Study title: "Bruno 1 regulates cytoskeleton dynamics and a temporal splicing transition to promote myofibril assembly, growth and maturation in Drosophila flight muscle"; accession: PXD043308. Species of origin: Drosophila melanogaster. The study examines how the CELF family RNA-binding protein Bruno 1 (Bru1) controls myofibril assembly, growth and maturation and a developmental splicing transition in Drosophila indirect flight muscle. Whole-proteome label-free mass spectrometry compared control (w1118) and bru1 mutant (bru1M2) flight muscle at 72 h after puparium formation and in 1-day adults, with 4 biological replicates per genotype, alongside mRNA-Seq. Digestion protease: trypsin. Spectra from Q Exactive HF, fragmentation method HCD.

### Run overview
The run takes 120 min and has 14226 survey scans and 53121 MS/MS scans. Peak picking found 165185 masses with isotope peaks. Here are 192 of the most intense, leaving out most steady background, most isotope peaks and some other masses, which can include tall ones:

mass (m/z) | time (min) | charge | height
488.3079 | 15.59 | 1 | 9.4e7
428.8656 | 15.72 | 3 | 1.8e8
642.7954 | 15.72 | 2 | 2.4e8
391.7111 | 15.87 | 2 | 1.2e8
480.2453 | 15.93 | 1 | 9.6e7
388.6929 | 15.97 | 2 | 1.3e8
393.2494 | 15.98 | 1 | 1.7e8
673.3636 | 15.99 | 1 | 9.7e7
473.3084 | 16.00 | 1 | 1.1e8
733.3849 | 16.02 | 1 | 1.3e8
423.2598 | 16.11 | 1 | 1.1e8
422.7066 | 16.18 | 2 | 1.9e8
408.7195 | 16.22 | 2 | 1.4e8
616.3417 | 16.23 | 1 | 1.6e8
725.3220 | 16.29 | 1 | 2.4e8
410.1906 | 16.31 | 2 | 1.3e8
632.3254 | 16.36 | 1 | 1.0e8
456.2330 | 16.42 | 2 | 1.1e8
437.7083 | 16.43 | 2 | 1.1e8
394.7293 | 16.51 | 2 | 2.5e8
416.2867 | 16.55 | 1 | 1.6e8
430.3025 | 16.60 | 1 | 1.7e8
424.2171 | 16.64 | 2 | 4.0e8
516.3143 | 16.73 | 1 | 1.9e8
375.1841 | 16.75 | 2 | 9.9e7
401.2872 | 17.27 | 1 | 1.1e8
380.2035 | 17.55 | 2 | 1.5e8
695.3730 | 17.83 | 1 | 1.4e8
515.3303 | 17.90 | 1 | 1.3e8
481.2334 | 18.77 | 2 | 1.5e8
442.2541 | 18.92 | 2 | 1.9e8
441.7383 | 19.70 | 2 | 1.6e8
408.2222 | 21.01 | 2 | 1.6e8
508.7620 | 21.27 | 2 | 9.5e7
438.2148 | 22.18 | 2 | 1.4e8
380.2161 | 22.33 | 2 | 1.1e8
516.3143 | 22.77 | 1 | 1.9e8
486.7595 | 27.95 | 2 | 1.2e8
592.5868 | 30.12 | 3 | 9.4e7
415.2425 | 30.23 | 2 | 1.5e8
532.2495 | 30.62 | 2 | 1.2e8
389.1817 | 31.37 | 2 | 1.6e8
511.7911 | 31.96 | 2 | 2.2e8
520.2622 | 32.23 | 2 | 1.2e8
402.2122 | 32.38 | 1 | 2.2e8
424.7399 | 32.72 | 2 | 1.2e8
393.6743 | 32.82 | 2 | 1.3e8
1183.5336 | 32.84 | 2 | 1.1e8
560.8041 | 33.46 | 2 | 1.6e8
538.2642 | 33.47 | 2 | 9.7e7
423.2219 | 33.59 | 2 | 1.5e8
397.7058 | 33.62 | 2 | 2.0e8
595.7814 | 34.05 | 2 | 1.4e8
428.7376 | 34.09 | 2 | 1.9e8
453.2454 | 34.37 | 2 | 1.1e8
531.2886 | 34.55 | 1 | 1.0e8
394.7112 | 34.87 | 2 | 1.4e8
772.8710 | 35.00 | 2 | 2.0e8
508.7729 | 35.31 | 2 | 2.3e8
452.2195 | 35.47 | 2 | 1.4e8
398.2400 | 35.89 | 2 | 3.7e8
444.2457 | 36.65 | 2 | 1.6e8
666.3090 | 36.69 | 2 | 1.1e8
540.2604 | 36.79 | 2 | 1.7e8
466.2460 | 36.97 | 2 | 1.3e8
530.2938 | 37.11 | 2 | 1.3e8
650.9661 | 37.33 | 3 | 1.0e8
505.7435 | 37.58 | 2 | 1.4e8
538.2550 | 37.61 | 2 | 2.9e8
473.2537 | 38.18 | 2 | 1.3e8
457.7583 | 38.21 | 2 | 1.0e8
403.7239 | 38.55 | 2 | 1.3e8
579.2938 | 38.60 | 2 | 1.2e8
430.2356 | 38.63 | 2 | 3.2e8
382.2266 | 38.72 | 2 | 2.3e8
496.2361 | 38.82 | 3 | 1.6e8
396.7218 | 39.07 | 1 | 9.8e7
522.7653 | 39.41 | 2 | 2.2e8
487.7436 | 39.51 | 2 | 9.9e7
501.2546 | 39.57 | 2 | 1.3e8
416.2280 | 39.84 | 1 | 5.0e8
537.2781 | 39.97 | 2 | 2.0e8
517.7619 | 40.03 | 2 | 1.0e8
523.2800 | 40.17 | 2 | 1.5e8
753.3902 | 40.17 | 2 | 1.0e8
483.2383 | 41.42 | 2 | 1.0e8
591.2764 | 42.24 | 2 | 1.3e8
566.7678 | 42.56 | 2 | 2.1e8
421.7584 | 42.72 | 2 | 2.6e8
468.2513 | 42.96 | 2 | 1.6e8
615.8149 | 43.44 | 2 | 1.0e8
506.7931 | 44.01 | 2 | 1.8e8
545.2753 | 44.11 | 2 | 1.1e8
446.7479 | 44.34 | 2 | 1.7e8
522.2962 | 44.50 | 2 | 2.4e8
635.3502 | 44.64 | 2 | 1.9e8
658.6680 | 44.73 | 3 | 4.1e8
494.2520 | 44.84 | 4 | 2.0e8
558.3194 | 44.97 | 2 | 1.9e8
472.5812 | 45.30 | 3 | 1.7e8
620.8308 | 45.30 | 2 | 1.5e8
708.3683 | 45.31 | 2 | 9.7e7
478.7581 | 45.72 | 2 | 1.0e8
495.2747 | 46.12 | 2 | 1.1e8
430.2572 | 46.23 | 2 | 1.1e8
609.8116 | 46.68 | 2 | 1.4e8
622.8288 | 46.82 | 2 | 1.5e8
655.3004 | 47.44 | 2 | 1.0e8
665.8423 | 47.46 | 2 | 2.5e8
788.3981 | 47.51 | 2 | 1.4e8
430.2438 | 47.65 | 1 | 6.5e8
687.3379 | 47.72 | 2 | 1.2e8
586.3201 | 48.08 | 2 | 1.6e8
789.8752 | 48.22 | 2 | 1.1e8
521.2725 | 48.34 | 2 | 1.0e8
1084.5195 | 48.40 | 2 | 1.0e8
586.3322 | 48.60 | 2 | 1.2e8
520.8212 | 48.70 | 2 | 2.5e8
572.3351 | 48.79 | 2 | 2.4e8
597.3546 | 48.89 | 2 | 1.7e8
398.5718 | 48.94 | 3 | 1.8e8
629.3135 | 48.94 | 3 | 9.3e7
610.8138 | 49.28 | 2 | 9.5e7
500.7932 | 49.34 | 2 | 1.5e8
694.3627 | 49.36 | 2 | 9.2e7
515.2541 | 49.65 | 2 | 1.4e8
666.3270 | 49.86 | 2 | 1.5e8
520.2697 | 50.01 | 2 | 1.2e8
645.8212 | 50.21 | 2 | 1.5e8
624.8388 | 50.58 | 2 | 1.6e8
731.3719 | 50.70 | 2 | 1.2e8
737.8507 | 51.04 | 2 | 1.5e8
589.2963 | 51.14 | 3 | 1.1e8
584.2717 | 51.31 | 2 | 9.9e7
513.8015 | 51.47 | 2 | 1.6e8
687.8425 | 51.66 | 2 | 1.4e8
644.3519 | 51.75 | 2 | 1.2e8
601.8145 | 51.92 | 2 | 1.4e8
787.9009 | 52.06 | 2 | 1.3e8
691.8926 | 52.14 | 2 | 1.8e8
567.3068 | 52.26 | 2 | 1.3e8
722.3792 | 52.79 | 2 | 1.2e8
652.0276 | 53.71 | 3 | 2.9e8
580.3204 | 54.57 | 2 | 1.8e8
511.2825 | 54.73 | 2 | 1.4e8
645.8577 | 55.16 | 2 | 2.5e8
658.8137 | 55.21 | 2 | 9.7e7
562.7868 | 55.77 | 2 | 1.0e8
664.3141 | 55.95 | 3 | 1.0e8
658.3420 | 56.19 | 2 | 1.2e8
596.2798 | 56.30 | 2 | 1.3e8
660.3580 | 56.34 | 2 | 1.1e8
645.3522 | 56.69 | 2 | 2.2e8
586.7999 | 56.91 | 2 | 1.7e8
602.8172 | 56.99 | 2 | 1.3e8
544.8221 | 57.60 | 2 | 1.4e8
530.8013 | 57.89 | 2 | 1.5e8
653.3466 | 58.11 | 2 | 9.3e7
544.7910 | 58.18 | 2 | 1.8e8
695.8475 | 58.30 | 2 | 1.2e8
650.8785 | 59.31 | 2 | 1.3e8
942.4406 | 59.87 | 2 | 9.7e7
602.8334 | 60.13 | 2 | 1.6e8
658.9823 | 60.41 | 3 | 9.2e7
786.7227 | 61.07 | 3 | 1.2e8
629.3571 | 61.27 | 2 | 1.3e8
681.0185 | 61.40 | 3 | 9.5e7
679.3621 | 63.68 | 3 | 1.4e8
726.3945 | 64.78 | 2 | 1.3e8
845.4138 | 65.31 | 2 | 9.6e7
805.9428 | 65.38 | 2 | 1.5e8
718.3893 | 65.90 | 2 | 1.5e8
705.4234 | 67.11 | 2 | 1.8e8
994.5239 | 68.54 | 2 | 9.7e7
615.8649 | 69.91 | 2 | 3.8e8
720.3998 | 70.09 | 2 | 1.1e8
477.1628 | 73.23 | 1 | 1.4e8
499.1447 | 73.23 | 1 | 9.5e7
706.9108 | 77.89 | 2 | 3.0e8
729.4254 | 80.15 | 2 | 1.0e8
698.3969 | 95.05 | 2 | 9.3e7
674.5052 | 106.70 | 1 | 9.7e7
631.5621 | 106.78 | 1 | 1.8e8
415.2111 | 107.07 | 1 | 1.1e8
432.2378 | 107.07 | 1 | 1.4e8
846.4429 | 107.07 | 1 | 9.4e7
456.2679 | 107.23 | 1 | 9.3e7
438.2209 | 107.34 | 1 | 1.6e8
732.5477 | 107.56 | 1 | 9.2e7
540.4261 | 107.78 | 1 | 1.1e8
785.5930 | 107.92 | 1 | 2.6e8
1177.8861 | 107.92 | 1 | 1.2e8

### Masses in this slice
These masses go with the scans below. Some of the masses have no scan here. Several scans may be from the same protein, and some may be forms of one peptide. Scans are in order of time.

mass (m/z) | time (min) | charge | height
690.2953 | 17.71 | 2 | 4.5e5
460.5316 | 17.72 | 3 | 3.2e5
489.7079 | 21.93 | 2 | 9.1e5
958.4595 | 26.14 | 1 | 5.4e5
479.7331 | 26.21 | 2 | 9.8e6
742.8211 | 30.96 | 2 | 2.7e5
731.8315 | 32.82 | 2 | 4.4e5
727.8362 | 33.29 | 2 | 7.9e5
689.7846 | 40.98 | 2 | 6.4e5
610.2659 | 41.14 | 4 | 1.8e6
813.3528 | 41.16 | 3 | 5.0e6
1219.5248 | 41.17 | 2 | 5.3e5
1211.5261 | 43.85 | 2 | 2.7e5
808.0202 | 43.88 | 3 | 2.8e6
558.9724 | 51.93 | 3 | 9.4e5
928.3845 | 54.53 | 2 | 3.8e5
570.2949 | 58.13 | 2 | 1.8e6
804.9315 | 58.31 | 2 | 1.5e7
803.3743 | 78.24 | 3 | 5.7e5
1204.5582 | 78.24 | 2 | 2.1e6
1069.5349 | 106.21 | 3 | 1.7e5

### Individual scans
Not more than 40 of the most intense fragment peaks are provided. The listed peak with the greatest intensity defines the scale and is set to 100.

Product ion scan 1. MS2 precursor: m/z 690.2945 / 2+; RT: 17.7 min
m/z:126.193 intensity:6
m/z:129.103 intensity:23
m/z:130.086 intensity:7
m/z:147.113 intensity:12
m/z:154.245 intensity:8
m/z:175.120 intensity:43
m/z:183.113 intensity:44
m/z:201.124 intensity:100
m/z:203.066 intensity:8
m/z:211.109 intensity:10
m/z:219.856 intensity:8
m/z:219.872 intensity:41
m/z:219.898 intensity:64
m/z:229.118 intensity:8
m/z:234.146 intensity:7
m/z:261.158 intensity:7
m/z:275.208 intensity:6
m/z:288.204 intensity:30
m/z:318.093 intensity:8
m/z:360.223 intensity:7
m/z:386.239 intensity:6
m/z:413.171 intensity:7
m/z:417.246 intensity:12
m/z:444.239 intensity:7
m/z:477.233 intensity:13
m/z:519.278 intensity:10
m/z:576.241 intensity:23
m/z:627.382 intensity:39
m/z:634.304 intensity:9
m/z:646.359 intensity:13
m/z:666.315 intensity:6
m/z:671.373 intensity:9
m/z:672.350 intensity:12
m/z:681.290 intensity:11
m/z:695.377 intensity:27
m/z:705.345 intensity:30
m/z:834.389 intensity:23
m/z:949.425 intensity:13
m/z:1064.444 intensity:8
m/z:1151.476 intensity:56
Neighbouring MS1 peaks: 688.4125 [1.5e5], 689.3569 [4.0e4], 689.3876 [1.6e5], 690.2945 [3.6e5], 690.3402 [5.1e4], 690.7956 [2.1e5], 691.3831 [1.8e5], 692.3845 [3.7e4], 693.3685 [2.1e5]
Peptide candidates:
* EVSDDEADDEKK, probability 0.99
Protein: Heat shock protein 83 (Hsp83, P02828)
Peak assignments:
ion	m/z
y1-H2O	129.103
y1-NH3	130.086
y1	147.113
a2	201.124
SD internal	203.066
b2-H2O	211.109
b2	229.118
y2	275.208
SDD internal	318.093
y3-H2O	386.239
b4-H2O	413.171
y4	519.278
y10++	576.241
y5	634.304
precursor-H2O++	681.290
y6	705.345
y7	834.389
y8	949.425
y9	1064.444
y10	1151.476

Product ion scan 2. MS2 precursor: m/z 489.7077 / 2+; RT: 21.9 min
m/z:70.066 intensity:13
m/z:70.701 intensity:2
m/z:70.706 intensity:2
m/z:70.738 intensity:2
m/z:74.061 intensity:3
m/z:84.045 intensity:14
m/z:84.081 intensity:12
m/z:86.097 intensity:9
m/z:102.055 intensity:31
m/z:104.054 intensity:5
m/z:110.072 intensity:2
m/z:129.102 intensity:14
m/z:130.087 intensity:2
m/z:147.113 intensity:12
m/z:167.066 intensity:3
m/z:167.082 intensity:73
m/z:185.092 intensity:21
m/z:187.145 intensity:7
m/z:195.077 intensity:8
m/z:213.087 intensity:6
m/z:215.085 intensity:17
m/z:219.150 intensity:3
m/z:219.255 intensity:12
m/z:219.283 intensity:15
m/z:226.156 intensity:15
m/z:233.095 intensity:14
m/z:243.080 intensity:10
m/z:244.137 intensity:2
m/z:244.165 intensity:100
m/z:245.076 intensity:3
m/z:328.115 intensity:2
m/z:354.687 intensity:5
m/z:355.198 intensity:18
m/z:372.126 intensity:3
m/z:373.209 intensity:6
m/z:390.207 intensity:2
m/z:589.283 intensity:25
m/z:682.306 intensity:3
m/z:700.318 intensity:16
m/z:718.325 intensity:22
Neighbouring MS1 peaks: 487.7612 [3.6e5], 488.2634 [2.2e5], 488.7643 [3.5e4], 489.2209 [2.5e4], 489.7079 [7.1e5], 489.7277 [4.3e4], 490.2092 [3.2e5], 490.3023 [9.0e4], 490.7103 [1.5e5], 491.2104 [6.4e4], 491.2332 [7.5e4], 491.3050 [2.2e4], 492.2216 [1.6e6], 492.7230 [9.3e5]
Peptide candidates:
* EMETDEPK, probability 0.99
Protein: Heat shock protein 83 (Hsp83, P02828)
Peak assignments:
ion	m/z
immonium P	70.066
immonium T	74.061
immonium E-H2O	84.045
immonium K-NH3	84.081
a1	102.055
immonium M	104.054
y1-H2O	129.102
y1-NH3	130.087
y1	147.113
y2-H2O	226.156
a2	233.095
b2-H2O	243.080
y2	244.165
DE internal	245.076
y3-H2O	355.198
b3-H2O	372.126
y3	373.209
y5	589.283
y6-H2O	700.318
y6	718.325

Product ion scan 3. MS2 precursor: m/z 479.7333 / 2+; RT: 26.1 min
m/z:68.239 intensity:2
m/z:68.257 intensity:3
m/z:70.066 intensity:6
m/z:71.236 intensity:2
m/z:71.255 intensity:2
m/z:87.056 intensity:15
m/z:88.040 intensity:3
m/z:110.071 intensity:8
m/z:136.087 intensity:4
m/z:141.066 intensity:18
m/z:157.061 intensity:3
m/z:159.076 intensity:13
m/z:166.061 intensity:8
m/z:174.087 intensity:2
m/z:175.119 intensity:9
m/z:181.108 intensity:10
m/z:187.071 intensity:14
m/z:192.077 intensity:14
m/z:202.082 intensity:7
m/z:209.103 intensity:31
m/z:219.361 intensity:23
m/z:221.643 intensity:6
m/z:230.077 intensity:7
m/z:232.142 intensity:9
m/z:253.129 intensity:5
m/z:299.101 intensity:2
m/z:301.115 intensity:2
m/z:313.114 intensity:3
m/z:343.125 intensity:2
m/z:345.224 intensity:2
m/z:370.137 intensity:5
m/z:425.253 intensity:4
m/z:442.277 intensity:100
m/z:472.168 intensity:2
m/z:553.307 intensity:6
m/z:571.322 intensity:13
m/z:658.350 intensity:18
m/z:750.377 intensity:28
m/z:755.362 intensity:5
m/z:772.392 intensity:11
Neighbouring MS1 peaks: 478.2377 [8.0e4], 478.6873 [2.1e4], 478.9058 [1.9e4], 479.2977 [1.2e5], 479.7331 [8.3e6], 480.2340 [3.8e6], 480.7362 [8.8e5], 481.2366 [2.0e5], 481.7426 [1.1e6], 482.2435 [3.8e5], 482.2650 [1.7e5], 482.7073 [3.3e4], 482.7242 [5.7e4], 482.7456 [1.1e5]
Peptide candidates:
* ADNSEPLGR, probability 0.99
Protein: Heat shock protein 83 (Hsp83, P02828)
Peak assignments:
ion	m/z
immonium P	70.066
immonium N	87.056
immonium D	88.040
a2	159.076
NS-CO internal	174.087
y1	175.119
b2	187.071
NS internal	202.082
y4++	221.643
DN internal	230.077
y2	232.142
b3	301.115
y3	345.224
b4-H2O	370.137
y4-NH3	425.253
y4	442.277
y5-H2O	553.307
y5	571.322
y6	658.350
y7-NH3	755.362
y7	772.392

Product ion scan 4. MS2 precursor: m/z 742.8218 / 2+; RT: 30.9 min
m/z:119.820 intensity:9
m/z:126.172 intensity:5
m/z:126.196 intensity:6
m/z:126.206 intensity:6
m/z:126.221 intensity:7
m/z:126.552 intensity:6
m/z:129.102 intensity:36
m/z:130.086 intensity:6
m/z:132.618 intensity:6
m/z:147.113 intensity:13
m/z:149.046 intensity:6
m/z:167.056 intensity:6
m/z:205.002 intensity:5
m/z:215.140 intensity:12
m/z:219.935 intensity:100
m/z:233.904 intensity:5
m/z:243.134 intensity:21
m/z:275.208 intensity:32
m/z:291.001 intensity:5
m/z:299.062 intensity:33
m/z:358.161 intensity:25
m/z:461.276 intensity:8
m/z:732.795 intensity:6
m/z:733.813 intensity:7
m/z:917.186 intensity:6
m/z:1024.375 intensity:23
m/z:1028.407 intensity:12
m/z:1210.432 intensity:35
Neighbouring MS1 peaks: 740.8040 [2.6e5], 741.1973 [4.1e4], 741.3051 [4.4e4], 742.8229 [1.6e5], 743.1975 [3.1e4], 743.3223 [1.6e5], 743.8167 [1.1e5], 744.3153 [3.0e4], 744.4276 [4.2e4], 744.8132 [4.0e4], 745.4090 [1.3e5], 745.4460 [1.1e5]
Peptide candidates:
* IEDVGEDEDADKK with a sodium ion in place of a proton (+21.982 Da); the site is not settled, probability 0.90
Protein: Heat shock protein 83 (Hsp83, P02828)
Peak assignments:
ion	m/z
y1-H2O	129.102
y1-NH3	130.086
y1	147.113
a2	215.140
b2	243.134
y2	275.208
b3	358.161
y4	461.276
precursor-H2O++	733.813
b9	1024.375
y9	1028.407
b11	1210.432

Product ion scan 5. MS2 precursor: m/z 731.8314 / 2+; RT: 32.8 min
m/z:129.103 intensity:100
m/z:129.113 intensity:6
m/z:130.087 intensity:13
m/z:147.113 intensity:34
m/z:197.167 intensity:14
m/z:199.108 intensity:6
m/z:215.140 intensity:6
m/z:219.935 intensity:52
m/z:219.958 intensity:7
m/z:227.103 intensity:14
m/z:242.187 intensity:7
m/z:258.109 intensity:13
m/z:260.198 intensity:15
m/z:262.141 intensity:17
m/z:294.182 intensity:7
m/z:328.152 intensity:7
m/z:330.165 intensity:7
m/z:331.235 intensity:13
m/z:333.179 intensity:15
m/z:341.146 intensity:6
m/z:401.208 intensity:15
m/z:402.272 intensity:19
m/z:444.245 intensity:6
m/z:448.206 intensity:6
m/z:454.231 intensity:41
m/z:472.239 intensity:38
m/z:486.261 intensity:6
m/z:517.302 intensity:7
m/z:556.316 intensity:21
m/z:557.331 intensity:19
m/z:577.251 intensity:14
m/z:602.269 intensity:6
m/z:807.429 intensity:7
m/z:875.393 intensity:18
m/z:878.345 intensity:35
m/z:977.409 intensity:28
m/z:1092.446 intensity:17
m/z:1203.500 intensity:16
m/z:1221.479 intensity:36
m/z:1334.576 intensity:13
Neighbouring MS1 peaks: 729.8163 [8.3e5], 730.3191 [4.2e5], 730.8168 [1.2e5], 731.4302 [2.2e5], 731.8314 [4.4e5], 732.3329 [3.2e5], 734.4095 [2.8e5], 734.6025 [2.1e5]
Peptide candidates:
* KIEDVGEDEDADK, probability 0.99
Protein: Heat shock protein 83 (Hsp83, P02828)
Peak assignments:
ion	m/z
y1-H2O	129.103
y1-NH3	130.087
y1	147.113
b2	242.187
y2	262.141
y3	333.179
y4	448.206
b4	486.261
y5	577.251
y8	878.345
y9	977.409
y10	1092.446
y11	1221.479
y12	1334.576

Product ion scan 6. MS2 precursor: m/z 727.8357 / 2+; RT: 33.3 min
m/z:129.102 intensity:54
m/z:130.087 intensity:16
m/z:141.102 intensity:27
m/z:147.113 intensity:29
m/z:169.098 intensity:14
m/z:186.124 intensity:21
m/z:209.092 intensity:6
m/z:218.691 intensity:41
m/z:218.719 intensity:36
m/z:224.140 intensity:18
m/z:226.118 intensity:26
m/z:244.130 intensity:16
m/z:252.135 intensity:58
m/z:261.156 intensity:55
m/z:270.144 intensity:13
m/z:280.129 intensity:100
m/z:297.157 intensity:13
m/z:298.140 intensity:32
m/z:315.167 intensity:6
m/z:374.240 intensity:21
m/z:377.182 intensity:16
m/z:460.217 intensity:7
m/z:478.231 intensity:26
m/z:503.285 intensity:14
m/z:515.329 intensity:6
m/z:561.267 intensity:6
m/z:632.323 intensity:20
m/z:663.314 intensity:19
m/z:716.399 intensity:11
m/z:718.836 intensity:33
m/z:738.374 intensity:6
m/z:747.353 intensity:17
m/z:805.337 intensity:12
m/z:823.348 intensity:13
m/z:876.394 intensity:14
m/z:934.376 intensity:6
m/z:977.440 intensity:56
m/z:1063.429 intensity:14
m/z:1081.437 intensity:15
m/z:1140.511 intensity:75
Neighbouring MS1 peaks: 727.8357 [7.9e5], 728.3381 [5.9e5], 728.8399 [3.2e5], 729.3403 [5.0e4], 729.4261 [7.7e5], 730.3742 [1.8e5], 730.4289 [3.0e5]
Peptide candidates:
* EK[Carbamidomethyl]YTEDEELNK, probability 0.70
* another sequence or form, probability 0.30
Protein: Heat shock protein 83 (Hsp83, P02828), if the peptide is right
Peak assignments:
ion	m/z
y1-H2O	129.102
y1-NH3	130.087
y1	147.113
y2-NH3	244.130
y2	261.156
b2-H2O	297.157
b2-NH3	298.140
b2	315.167
y3	374.240
b3-H2O	460.217
b3	478.231
y4	503.285
b4-H2O	561.267
y5	632.323
y10++	663.314
precursor-H2O++	718.836
y6	747.353
b6-H2O	805.337
b6	823.348
y7	876.394
b7-H2O	934.376
y8	977.440
b8-H2O	1063.429
b8	1081.437
y9	1140.511

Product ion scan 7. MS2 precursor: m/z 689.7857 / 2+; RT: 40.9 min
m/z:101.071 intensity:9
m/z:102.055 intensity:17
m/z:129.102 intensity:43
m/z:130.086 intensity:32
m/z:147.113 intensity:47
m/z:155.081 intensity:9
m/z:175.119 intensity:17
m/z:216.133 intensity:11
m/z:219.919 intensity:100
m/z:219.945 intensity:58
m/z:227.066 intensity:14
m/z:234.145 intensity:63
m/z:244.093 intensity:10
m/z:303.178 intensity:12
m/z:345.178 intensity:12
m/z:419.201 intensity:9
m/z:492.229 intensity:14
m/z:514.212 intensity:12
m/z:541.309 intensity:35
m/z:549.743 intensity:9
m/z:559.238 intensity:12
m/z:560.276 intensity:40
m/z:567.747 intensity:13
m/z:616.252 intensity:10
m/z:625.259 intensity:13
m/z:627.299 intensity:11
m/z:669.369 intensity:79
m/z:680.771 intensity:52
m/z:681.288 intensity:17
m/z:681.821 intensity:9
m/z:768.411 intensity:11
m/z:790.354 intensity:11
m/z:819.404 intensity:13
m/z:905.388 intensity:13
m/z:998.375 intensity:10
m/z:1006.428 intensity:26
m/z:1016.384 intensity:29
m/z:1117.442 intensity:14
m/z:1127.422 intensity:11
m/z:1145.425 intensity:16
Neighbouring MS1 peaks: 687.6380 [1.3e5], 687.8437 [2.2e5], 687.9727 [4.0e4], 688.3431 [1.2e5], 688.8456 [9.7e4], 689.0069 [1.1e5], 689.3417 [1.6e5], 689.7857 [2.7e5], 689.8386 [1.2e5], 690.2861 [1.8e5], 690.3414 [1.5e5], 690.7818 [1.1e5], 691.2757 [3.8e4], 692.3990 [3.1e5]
Peptide candidates:
* EDQTDYLEESK with a sodium ion in place of a proton (+21.982 Da); the site is not settled, probability 0.90
Protein: Heat shock protein 83 (Hsp83, P02828)
Peak assignments:
ion	m/z
immonium Q	101.071
a1	102.055
y1-H2O	129.102
y1-NH3	130.086
y1	147.113
y2-H2O	216.133
b2-H2O	227.066
y2	234.145
DQ internal	244.093
y3-H2O	345.178
y4	514.212
y9-NH3++	559.238
y9++	567.747
y10-H2O++	616.252
y10++	625.259
y5	627.299
precursor-H2O++	680.771
y6	790.354
y7	905.388
b8-H2O	998.375
y8	1006.428
b8	1016.384
b9-H2O	1127.422
b9	1145.425

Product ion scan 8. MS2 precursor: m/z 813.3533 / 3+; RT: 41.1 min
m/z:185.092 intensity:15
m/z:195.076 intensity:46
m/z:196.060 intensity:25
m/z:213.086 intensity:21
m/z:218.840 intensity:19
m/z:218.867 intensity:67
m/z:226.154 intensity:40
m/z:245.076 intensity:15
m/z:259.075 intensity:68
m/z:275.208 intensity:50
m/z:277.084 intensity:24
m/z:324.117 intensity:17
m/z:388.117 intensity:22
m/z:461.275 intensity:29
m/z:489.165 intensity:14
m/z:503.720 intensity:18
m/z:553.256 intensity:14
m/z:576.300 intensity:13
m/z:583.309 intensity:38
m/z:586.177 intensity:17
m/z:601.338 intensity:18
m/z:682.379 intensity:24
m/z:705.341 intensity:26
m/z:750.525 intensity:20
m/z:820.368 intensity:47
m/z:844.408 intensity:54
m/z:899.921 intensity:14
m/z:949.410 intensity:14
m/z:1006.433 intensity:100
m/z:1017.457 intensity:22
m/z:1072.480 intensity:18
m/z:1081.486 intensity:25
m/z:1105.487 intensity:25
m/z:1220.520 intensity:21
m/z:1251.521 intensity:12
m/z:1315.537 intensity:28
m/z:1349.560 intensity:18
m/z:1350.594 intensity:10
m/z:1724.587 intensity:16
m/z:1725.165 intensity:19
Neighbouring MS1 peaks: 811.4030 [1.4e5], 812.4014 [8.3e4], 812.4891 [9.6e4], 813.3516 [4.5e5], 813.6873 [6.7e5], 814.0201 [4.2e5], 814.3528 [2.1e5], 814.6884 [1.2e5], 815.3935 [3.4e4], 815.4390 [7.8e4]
Peptide candidates:
* EM[Oxidation]ETDEPKIEDVGEDEDADKK, probability 0.99
Protein: Heat shock protein 83 (Hsp83, P02828)
Peak assignments:
ion	m/z
b2-CH4SO	213.086
PK internal	226.154
DE internal	245.076
b2-H2O	259.075
y2	275.208
b2	277.084
b3-H2O	388.117
y4	461.275
b4-H2O	489.165
y9++	503.720
y10++	553.256
y5	576.300
PKIED internal	583.309
PKIEDV internal	682.379
y6	705.341
y7	820.368
y15++	844.408
y16-H2O++	899.921
y8	949.410
y9	1006.433
y19-H2O++	1072.480
y19++	1081.486
y11	1220.520
b11-H2O	1315.537
y12	1349.560

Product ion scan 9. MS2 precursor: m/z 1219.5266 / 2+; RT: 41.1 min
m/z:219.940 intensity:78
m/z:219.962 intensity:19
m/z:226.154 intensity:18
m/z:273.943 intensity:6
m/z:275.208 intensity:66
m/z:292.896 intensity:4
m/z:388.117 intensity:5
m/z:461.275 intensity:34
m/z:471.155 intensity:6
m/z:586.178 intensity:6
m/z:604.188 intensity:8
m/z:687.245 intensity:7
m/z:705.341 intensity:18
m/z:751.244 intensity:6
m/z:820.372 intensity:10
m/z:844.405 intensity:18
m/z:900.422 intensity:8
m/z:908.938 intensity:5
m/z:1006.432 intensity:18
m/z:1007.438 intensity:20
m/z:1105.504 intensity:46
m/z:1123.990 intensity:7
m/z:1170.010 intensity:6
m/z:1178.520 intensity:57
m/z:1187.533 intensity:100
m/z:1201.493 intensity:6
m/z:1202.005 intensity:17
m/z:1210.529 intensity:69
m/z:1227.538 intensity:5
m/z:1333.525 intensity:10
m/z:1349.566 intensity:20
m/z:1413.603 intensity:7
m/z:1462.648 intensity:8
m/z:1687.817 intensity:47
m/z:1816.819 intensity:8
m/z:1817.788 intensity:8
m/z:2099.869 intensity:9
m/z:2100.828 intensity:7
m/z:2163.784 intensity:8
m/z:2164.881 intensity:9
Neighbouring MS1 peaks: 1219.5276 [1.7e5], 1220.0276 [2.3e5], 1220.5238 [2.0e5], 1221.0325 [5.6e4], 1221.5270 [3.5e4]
Same neutral mass as scan 8, at another charge and at about the same time. The peaks in common include scan 8's y2, y4, y6, y7, y9, y12 and y15++.
Peptide candidates:
* EM[Oxidation]ETDEPKIEDVGEDEDADKK, probability 0.99
Protein: Heat shock protein 83 (Hsp83, P02828)
Peak assignments:
ion	m/z
PK internal	226.154
y2	275.208
b3-H2O	388.117
y4	461.275
b5-H2O	604.188
b6-CH4SO	687.245
y6	705.341
b6	751.244
y7	820.372
y15++	844.405
y16-NH3++	900.422
y16++	908.938
y9	1006.432
y9 isotope	1007.438
y10	1105.504
b10-NH3	1201.493
precursor-H2O++	1210.529
b11	1333.525
y12	1349.566
y13	1462.648
y15	1687.817
y16	1816.819

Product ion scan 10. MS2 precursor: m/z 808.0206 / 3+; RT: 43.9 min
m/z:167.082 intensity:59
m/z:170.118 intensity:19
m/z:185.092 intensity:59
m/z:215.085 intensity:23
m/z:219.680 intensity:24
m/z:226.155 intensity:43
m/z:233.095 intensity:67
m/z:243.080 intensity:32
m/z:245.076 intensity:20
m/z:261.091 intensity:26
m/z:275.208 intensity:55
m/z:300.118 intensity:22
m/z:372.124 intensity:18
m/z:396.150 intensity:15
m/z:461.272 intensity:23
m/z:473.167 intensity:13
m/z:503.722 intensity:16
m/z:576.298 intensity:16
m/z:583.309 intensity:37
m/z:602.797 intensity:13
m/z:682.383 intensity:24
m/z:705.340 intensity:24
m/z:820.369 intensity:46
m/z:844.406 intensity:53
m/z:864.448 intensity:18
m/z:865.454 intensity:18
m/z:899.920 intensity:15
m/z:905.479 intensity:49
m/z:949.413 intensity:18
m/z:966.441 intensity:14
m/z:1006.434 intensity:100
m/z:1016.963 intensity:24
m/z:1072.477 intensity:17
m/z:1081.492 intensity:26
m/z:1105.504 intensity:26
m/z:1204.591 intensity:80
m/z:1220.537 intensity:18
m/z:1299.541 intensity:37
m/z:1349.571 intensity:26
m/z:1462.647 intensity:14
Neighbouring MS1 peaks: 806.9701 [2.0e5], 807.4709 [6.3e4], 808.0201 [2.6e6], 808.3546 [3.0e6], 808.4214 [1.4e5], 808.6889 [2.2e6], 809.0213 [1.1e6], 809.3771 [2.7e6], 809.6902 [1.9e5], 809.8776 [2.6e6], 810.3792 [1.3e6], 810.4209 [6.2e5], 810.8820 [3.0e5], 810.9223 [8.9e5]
Against scan 8, this peptide measures about 16.00 Da lighter. Shared peaks include scan 8's y7, y8, y9, y9++, y11, y12, y15++ and y19++. Shifted by that mass: scan 8's b2 to 261.091.
Peptide candidates:
* EMETDEPKIEDVGEDEDADKK, probability 0.99
Protein: Heat shock protein 83 (Hsp83, P02828)
Peak assignments:
ion	m/z
PK internal	226.155
a2	233.095
b2-H2O	243.080
DE internal	245.076
b2	261.091
y2	275.208
b3-H2O	372.124
y4	461.272
b4-H2O	473.167
y9++	503.722
y5	576.298
PKIED internal	583.309
PKIEDV internal	682.383
y6	705.340
y7	820.369
y15++	844.406
y16-H2O++	899.920
y8	949.413
y17++	966.441
y9	1006.434
y18++	1016.963
y19-H2O++	1072.477
y19++	1081.492
y10	1105.504
y11	1220.537
b11-H2O	1299.541
y12	1349.571
y13	1462.647

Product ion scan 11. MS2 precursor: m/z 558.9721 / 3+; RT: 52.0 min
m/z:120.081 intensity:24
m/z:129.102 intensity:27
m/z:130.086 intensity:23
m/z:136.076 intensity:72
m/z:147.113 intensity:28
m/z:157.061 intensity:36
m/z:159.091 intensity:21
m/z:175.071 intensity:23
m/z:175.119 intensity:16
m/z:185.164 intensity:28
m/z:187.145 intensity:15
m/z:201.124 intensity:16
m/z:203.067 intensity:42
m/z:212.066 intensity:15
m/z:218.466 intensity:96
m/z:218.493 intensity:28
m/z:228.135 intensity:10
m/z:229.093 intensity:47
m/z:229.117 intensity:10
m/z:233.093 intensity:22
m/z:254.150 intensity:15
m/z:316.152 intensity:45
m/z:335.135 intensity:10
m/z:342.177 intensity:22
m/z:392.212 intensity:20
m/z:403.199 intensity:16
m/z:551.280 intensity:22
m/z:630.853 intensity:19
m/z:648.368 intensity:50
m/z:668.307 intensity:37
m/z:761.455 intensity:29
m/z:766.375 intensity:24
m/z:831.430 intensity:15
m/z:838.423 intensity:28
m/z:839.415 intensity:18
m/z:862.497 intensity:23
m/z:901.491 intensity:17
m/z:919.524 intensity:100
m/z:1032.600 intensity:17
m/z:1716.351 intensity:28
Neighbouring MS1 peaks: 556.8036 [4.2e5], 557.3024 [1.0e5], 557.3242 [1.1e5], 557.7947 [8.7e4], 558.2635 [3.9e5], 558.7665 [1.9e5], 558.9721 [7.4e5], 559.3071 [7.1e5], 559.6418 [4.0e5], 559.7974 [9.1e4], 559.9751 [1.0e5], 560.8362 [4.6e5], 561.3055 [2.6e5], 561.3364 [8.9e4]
Peptide candidates:
* SDLVNNLGTIAK[Carbamidomethyl]SGTK, probability 0.75
* another sequence or form, probability 0.25
Protein: Heat shock protein 83 (Hsp83, P02828), if the peptide is right
Peak assignments:
ion	m/z
y1-H2O	129.102
y1-NH3	130.086
y1	147.113
a2	175.071
b2	203.067
b3	316.152
NNL internal	342.177
y4	392.212
y12++	630.853
y6	648.368
y7	761.455
y8	862.497
y9	919.524
y10	1032.600

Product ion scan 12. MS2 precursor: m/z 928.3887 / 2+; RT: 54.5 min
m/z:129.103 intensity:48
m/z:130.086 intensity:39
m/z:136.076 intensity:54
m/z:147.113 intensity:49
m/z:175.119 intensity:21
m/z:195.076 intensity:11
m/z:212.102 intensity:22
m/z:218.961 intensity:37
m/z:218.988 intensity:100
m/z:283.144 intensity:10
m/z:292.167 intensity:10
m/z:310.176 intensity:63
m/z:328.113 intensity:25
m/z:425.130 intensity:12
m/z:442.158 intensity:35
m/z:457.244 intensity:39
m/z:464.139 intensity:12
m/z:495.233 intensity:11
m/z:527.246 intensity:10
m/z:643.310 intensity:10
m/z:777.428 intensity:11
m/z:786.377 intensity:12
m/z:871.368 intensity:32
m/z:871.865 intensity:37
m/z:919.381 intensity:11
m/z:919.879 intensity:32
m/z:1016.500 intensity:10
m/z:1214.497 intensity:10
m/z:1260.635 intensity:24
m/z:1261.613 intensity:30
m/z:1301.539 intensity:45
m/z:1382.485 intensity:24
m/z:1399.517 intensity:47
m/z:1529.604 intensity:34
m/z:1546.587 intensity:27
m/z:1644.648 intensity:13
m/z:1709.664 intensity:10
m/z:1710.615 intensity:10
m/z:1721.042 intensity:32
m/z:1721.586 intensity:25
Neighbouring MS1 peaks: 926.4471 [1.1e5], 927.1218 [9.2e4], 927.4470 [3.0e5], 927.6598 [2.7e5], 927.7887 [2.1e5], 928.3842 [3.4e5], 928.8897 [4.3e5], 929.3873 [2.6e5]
Peptide candidates:
* NPDDISQEEYGEFYK and a sodium ion in place of a proton (+21.982 Da), position not fixed by the fragments, probability 0.90
Protein: Heat shock protein 83 (Hsp83, P02828)
Peak assignments:
ion	m/z
y1-H2O	129.103
y1-NH3	130.086
immonium Y	136.076
y1	147.113
b2-NH3	195.076
b2	212.102
y2-H2O	292.167
y2	310.176
PDD internal	328.113
b4-NH3	425.130
b4	442.158
y3	457.244
y5	643.310
y14++	871.368
y14++ isotope	871.865
precursor-H2O++	919.381
precursor-NH3++	919.879
y9	1214.497
y10	1301.539
b12-NH3	1382.485
b12	1399.517
b13	1546.587
y13	1644.648
b14	1709.664

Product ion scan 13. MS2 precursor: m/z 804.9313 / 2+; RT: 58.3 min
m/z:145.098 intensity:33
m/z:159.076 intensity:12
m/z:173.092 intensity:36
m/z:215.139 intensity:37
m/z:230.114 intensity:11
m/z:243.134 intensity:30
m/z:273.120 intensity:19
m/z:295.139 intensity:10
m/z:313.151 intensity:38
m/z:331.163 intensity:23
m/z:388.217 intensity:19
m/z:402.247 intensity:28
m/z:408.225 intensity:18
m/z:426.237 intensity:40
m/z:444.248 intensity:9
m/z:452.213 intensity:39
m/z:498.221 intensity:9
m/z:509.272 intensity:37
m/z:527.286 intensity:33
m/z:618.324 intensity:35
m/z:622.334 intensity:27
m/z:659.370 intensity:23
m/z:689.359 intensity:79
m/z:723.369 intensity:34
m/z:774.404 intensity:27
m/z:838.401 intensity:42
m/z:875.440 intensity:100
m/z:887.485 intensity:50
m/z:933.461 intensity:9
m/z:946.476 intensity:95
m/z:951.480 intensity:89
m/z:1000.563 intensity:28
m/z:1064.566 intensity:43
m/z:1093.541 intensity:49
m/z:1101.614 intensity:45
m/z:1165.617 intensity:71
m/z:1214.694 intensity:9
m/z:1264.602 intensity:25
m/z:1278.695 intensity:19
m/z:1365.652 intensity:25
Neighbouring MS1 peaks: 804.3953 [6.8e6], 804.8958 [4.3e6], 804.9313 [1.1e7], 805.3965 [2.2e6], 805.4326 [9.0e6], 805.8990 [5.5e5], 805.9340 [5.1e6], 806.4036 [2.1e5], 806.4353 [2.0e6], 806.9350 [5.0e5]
Peptide candidates:
* TAGTLTIIDTGIGM[Oxidation]TK, probability 0.99
Protein: Heat shock protein 83 (Hsp83, P02828)
Peak assignments:
ion	m/z
a2	145.098
GT internal	159.076
b2	173.092
TL internal	215.139
b3	230.114
b4-H2O	313.151
b4	331.163
y4-CH4SO	388.217
b5-H2O	426.237
b5	444.248
y4	452.213
b6-H2O	527.286
y6	622.334
y7-CH4SO	659.370
y7	723.369
y8-CH4SO	774.404
y8	838.401
y9-CH4SO	887.485
y9-H2O	933.461
y9	951.480
y10-CH4SO	1000.563
y10	1064.566
y11-CH4SO	1101.614
y11	1165.617
y12-CH4SO	1214.694
y12	1278.695
Apparently also in the isolation window: LETGNFAWASEGVAR, charge 2, m/z 804.40; its peaks: b2 243.134, y4 402.247, y6 618.324, y7 689.359, y8 875.440, y9 946.476, y10 1093.541, y12 1264.602, y13 1365.652

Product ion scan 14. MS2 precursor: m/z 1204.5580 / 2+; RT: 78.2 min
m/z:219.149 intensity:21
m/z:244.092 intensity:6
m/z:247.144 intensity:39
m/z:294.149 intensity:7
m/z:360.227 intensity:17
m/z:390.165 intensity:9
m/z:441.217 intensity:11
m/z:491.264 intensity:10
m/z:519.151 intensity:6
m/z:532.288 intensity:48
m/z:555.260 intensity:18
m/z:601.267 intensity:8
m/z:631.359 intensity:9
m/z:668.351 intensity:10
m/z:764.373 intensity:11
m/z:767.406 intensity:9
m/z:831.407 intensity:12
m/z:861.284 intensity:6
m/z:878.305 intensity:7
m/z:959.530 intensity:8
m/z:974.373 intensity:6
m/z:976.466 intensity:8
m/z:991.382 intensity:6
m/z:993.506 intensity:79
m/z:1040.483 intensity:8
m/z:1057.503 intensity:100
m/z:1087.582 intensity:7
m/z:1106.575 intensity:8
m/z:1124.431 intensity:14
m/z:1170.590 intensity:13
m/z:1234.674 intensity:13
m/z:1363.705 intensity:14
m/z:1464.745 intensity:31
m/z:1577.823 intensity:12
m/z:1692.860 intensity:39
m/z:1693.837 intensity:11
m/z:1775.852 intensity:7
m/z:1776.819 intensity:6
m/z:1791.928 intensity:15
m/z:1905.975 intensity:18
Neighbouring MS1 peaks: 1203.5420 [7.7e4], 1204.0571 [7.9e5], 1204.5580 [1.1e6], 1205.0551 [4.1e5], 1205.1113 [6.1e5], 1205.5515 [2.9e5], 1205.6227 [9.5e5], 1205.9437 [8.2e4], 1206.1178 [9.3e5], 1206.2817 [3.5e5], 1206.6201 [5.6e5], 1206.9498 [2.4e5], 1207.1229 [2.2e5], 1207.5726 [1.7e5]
Peptide candidates:
* VFIMDNC[Carbamidomethyl]EDLIPEYLNFM[Oxidation]K as its M+1 isotope, probability 0.99
Protein: Heat shock protein 83 (Hsp83, P02828)
Peak assignments:
ion	m/z
a2	219.149
b2	247.144
y2	294.149
b3	360.227
PEY internal	390.165
y3	441.217
b4	491.264
DNC[Carbamidomethyl]E internal	519.151
y4	555.260
y12++	764.373
y6-CH4SO	767.406
y6	831.407
y8-CH4SO	993.506
y8-NH3	1040.483
y8	1057.503
b9	1124.431
y9	1170.590

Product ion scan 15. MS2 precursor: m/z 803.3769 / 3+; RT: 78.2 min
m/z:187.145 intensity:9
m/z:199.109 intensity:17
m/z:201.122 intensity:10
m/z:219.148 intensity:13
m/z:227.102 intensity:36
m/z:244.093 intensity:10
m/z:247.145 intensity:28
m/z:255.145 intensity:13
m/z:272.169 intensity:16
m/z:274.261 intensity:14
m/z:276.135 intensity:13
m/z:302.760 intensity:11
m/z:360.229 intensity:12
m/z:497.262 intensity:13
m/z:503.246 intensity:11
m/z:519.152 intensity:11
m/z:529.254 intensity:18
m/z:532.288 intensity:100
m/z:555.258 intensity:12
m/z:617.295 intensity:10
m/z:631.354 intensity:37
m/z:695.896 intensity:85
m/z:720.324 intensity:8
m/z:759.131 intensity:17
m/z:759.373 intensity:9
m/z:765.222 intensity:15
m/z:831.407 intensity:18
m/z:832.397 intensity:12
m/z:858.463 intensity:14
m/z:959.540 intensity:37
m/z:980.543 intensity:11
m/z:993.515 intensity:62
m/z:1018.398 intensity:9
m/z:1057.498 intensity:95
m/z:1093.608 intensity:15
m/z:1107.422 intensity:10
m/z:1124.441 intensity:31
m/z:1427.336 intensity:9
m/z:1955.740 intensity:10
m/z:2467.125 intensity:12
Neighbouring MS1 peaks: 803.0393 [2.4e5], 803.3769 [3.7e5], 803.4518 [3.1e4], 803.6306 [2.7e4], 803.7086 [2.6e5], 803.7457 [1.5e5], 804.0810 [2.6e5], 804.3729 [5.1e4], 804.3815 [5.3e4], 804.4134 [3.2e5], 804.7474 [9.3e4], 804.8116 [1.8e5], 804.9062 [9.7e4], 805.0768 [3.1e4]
Peptide candidates:
* VFIMDNC[Carbamidomethyl]EDLIPEYLNFM[Oxidation]K as its M+1 isotope, probability 0.90
Protein: Heat shock protein 83 (Hsp83, P02828)
Peak assignments:
ion	m/z
a2	219.148
b2	247.145
b3	360.229
DNC[Carbamidomethyl]E internal	519.152
y8++	529.254
y4	555.258
PEYLN internal	617.295
y6	831.407
y8	1057.498
b9-NH3	1107.422
b9	1124.441

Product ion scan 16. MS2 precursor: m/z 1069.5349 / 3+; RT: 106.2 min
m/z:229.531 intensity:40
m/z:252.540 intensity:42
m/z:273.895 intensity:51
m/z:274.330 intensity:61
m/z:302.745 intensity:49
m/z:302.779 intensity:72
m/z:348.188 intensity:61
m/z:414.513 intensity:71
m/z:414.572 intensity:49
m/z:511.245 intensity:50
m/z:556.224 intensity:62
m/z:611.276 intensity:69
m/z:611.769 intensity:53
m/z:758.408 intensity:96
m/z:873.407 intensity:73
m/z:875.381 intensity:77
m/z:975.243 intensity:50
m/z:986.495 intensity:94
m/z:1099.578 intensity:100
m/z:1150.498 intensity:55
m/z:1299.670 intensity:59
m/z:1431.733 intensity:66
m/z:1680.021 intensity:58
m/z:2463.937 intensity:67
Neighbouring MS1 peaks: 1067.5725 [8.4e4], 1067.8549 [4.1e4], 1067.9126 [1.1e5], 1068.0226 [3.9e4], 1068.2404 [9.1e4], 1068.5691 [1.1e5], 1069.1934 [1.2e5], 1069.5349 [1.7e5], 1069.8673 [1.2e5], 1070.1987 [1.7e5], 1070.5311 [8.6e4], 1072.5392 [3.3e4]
Peptide candidates:
* PEEAETFAFQAEIAQLMSLIINTFYSNK as its M+1 isotope, probability 0.90
Protein: Heat shock protein 83 (Hsp83, P02828)
Peak assignments:
ion	m/z
y3	348.188
y4	511.245
b5	556.224
y7	873.407
b8	875.381
y8	986.495
y9	1099.578
b10	1150.498

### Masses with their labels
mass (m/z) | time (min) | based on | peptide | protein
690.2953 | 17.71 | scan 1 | EVSDDEADDEKK | Hsp83
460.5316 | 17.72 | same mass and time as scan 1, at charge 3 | EVSDDEADDEKK | Hsp83
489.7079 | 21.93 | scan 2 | EMETDEPK | Hsp83
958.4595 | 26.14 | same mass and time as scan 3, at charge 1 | ADNSEPLGR | Hsp83
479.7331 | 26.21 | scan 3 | ADNSEPLGR | Hsp83
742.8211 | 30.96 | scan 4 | IEDVGEDEDADKK, carrying a sodium ion in place of a proton (+21.982 Da) at an undetermined site | Hsp83
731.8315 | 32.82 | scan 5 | KIEDVGEDEDADK | Hsp83
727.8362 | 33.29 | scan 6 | EK[Carbamidomethyl]YTEDEELNK (uncertain) | Hsp83, if the peptide is right
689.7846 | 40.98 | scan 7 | EDQTDYLEESK, carrying a sodium ion in place of a proton (+21.982 Da) at an undetermined site | Hsp83
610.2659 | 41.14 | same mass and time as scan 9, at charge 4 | EM[Oxidation]ETDEPKIEDVGEDEDADKK | Hsp83
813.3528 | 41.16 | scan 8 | EM[Oxidation]ETDEPKIEDVGEDEDADKK | Hsp83
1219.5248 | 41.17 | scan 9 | EM[Oxidation]ETDEPKIEDVGEDEDADKK | Hsp83
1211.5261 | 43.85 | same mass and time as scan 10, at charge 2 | EMETDEPKIEDVGEDEDADKK | Hsp83
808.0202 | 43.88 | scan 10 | EMETDEPKIEDVGEDEDADKK | Hsp83
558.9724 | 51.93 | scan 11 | SDLVNNLGTIAK[Carbamidomethyl]SGTK (uncertain) | Hsp83, if the peptide is right
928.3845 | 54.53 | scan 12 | NPDDISQEEYGEFYK and a sodium ion in place of a proton (+21.982 Da), position not fixed by the fragments | Hsp83
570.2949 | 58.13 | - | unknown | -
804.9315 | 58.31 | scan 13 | TAGTLTIIDTGIGM[Oxidation]TK | Hsp83
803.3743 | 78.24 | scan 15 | VFIMDNC[Carbamidomethyl]EDLIPEYLNFM[Oxidation]K as its M+1 isotope | Hsp83
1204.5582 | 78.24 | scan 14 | VFIMDNC[Carbamidomethyl]EDLIPEYLNFM[Oxidation]K as its M+1 isotope | Hsp83
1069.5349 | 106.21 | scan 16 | PEEAETFAFQAEIAQLMSLIINTFYSNK as its M+1 isotope | Hsp83

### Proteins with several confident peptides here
- Scans 1, 2, 3, 4, 5, 7, 8, 9, 10, 12, 13, 14, 15 and 16: 11 peptides of Heat shock protein 83 (Hsp83, P02828). These scans cover residues 2-29, 73-88, 162-170, 180-190, 217-228, 235-255, 285-299 and 353-371 of its 717 residues. Scans 6 and 11 may belong here too.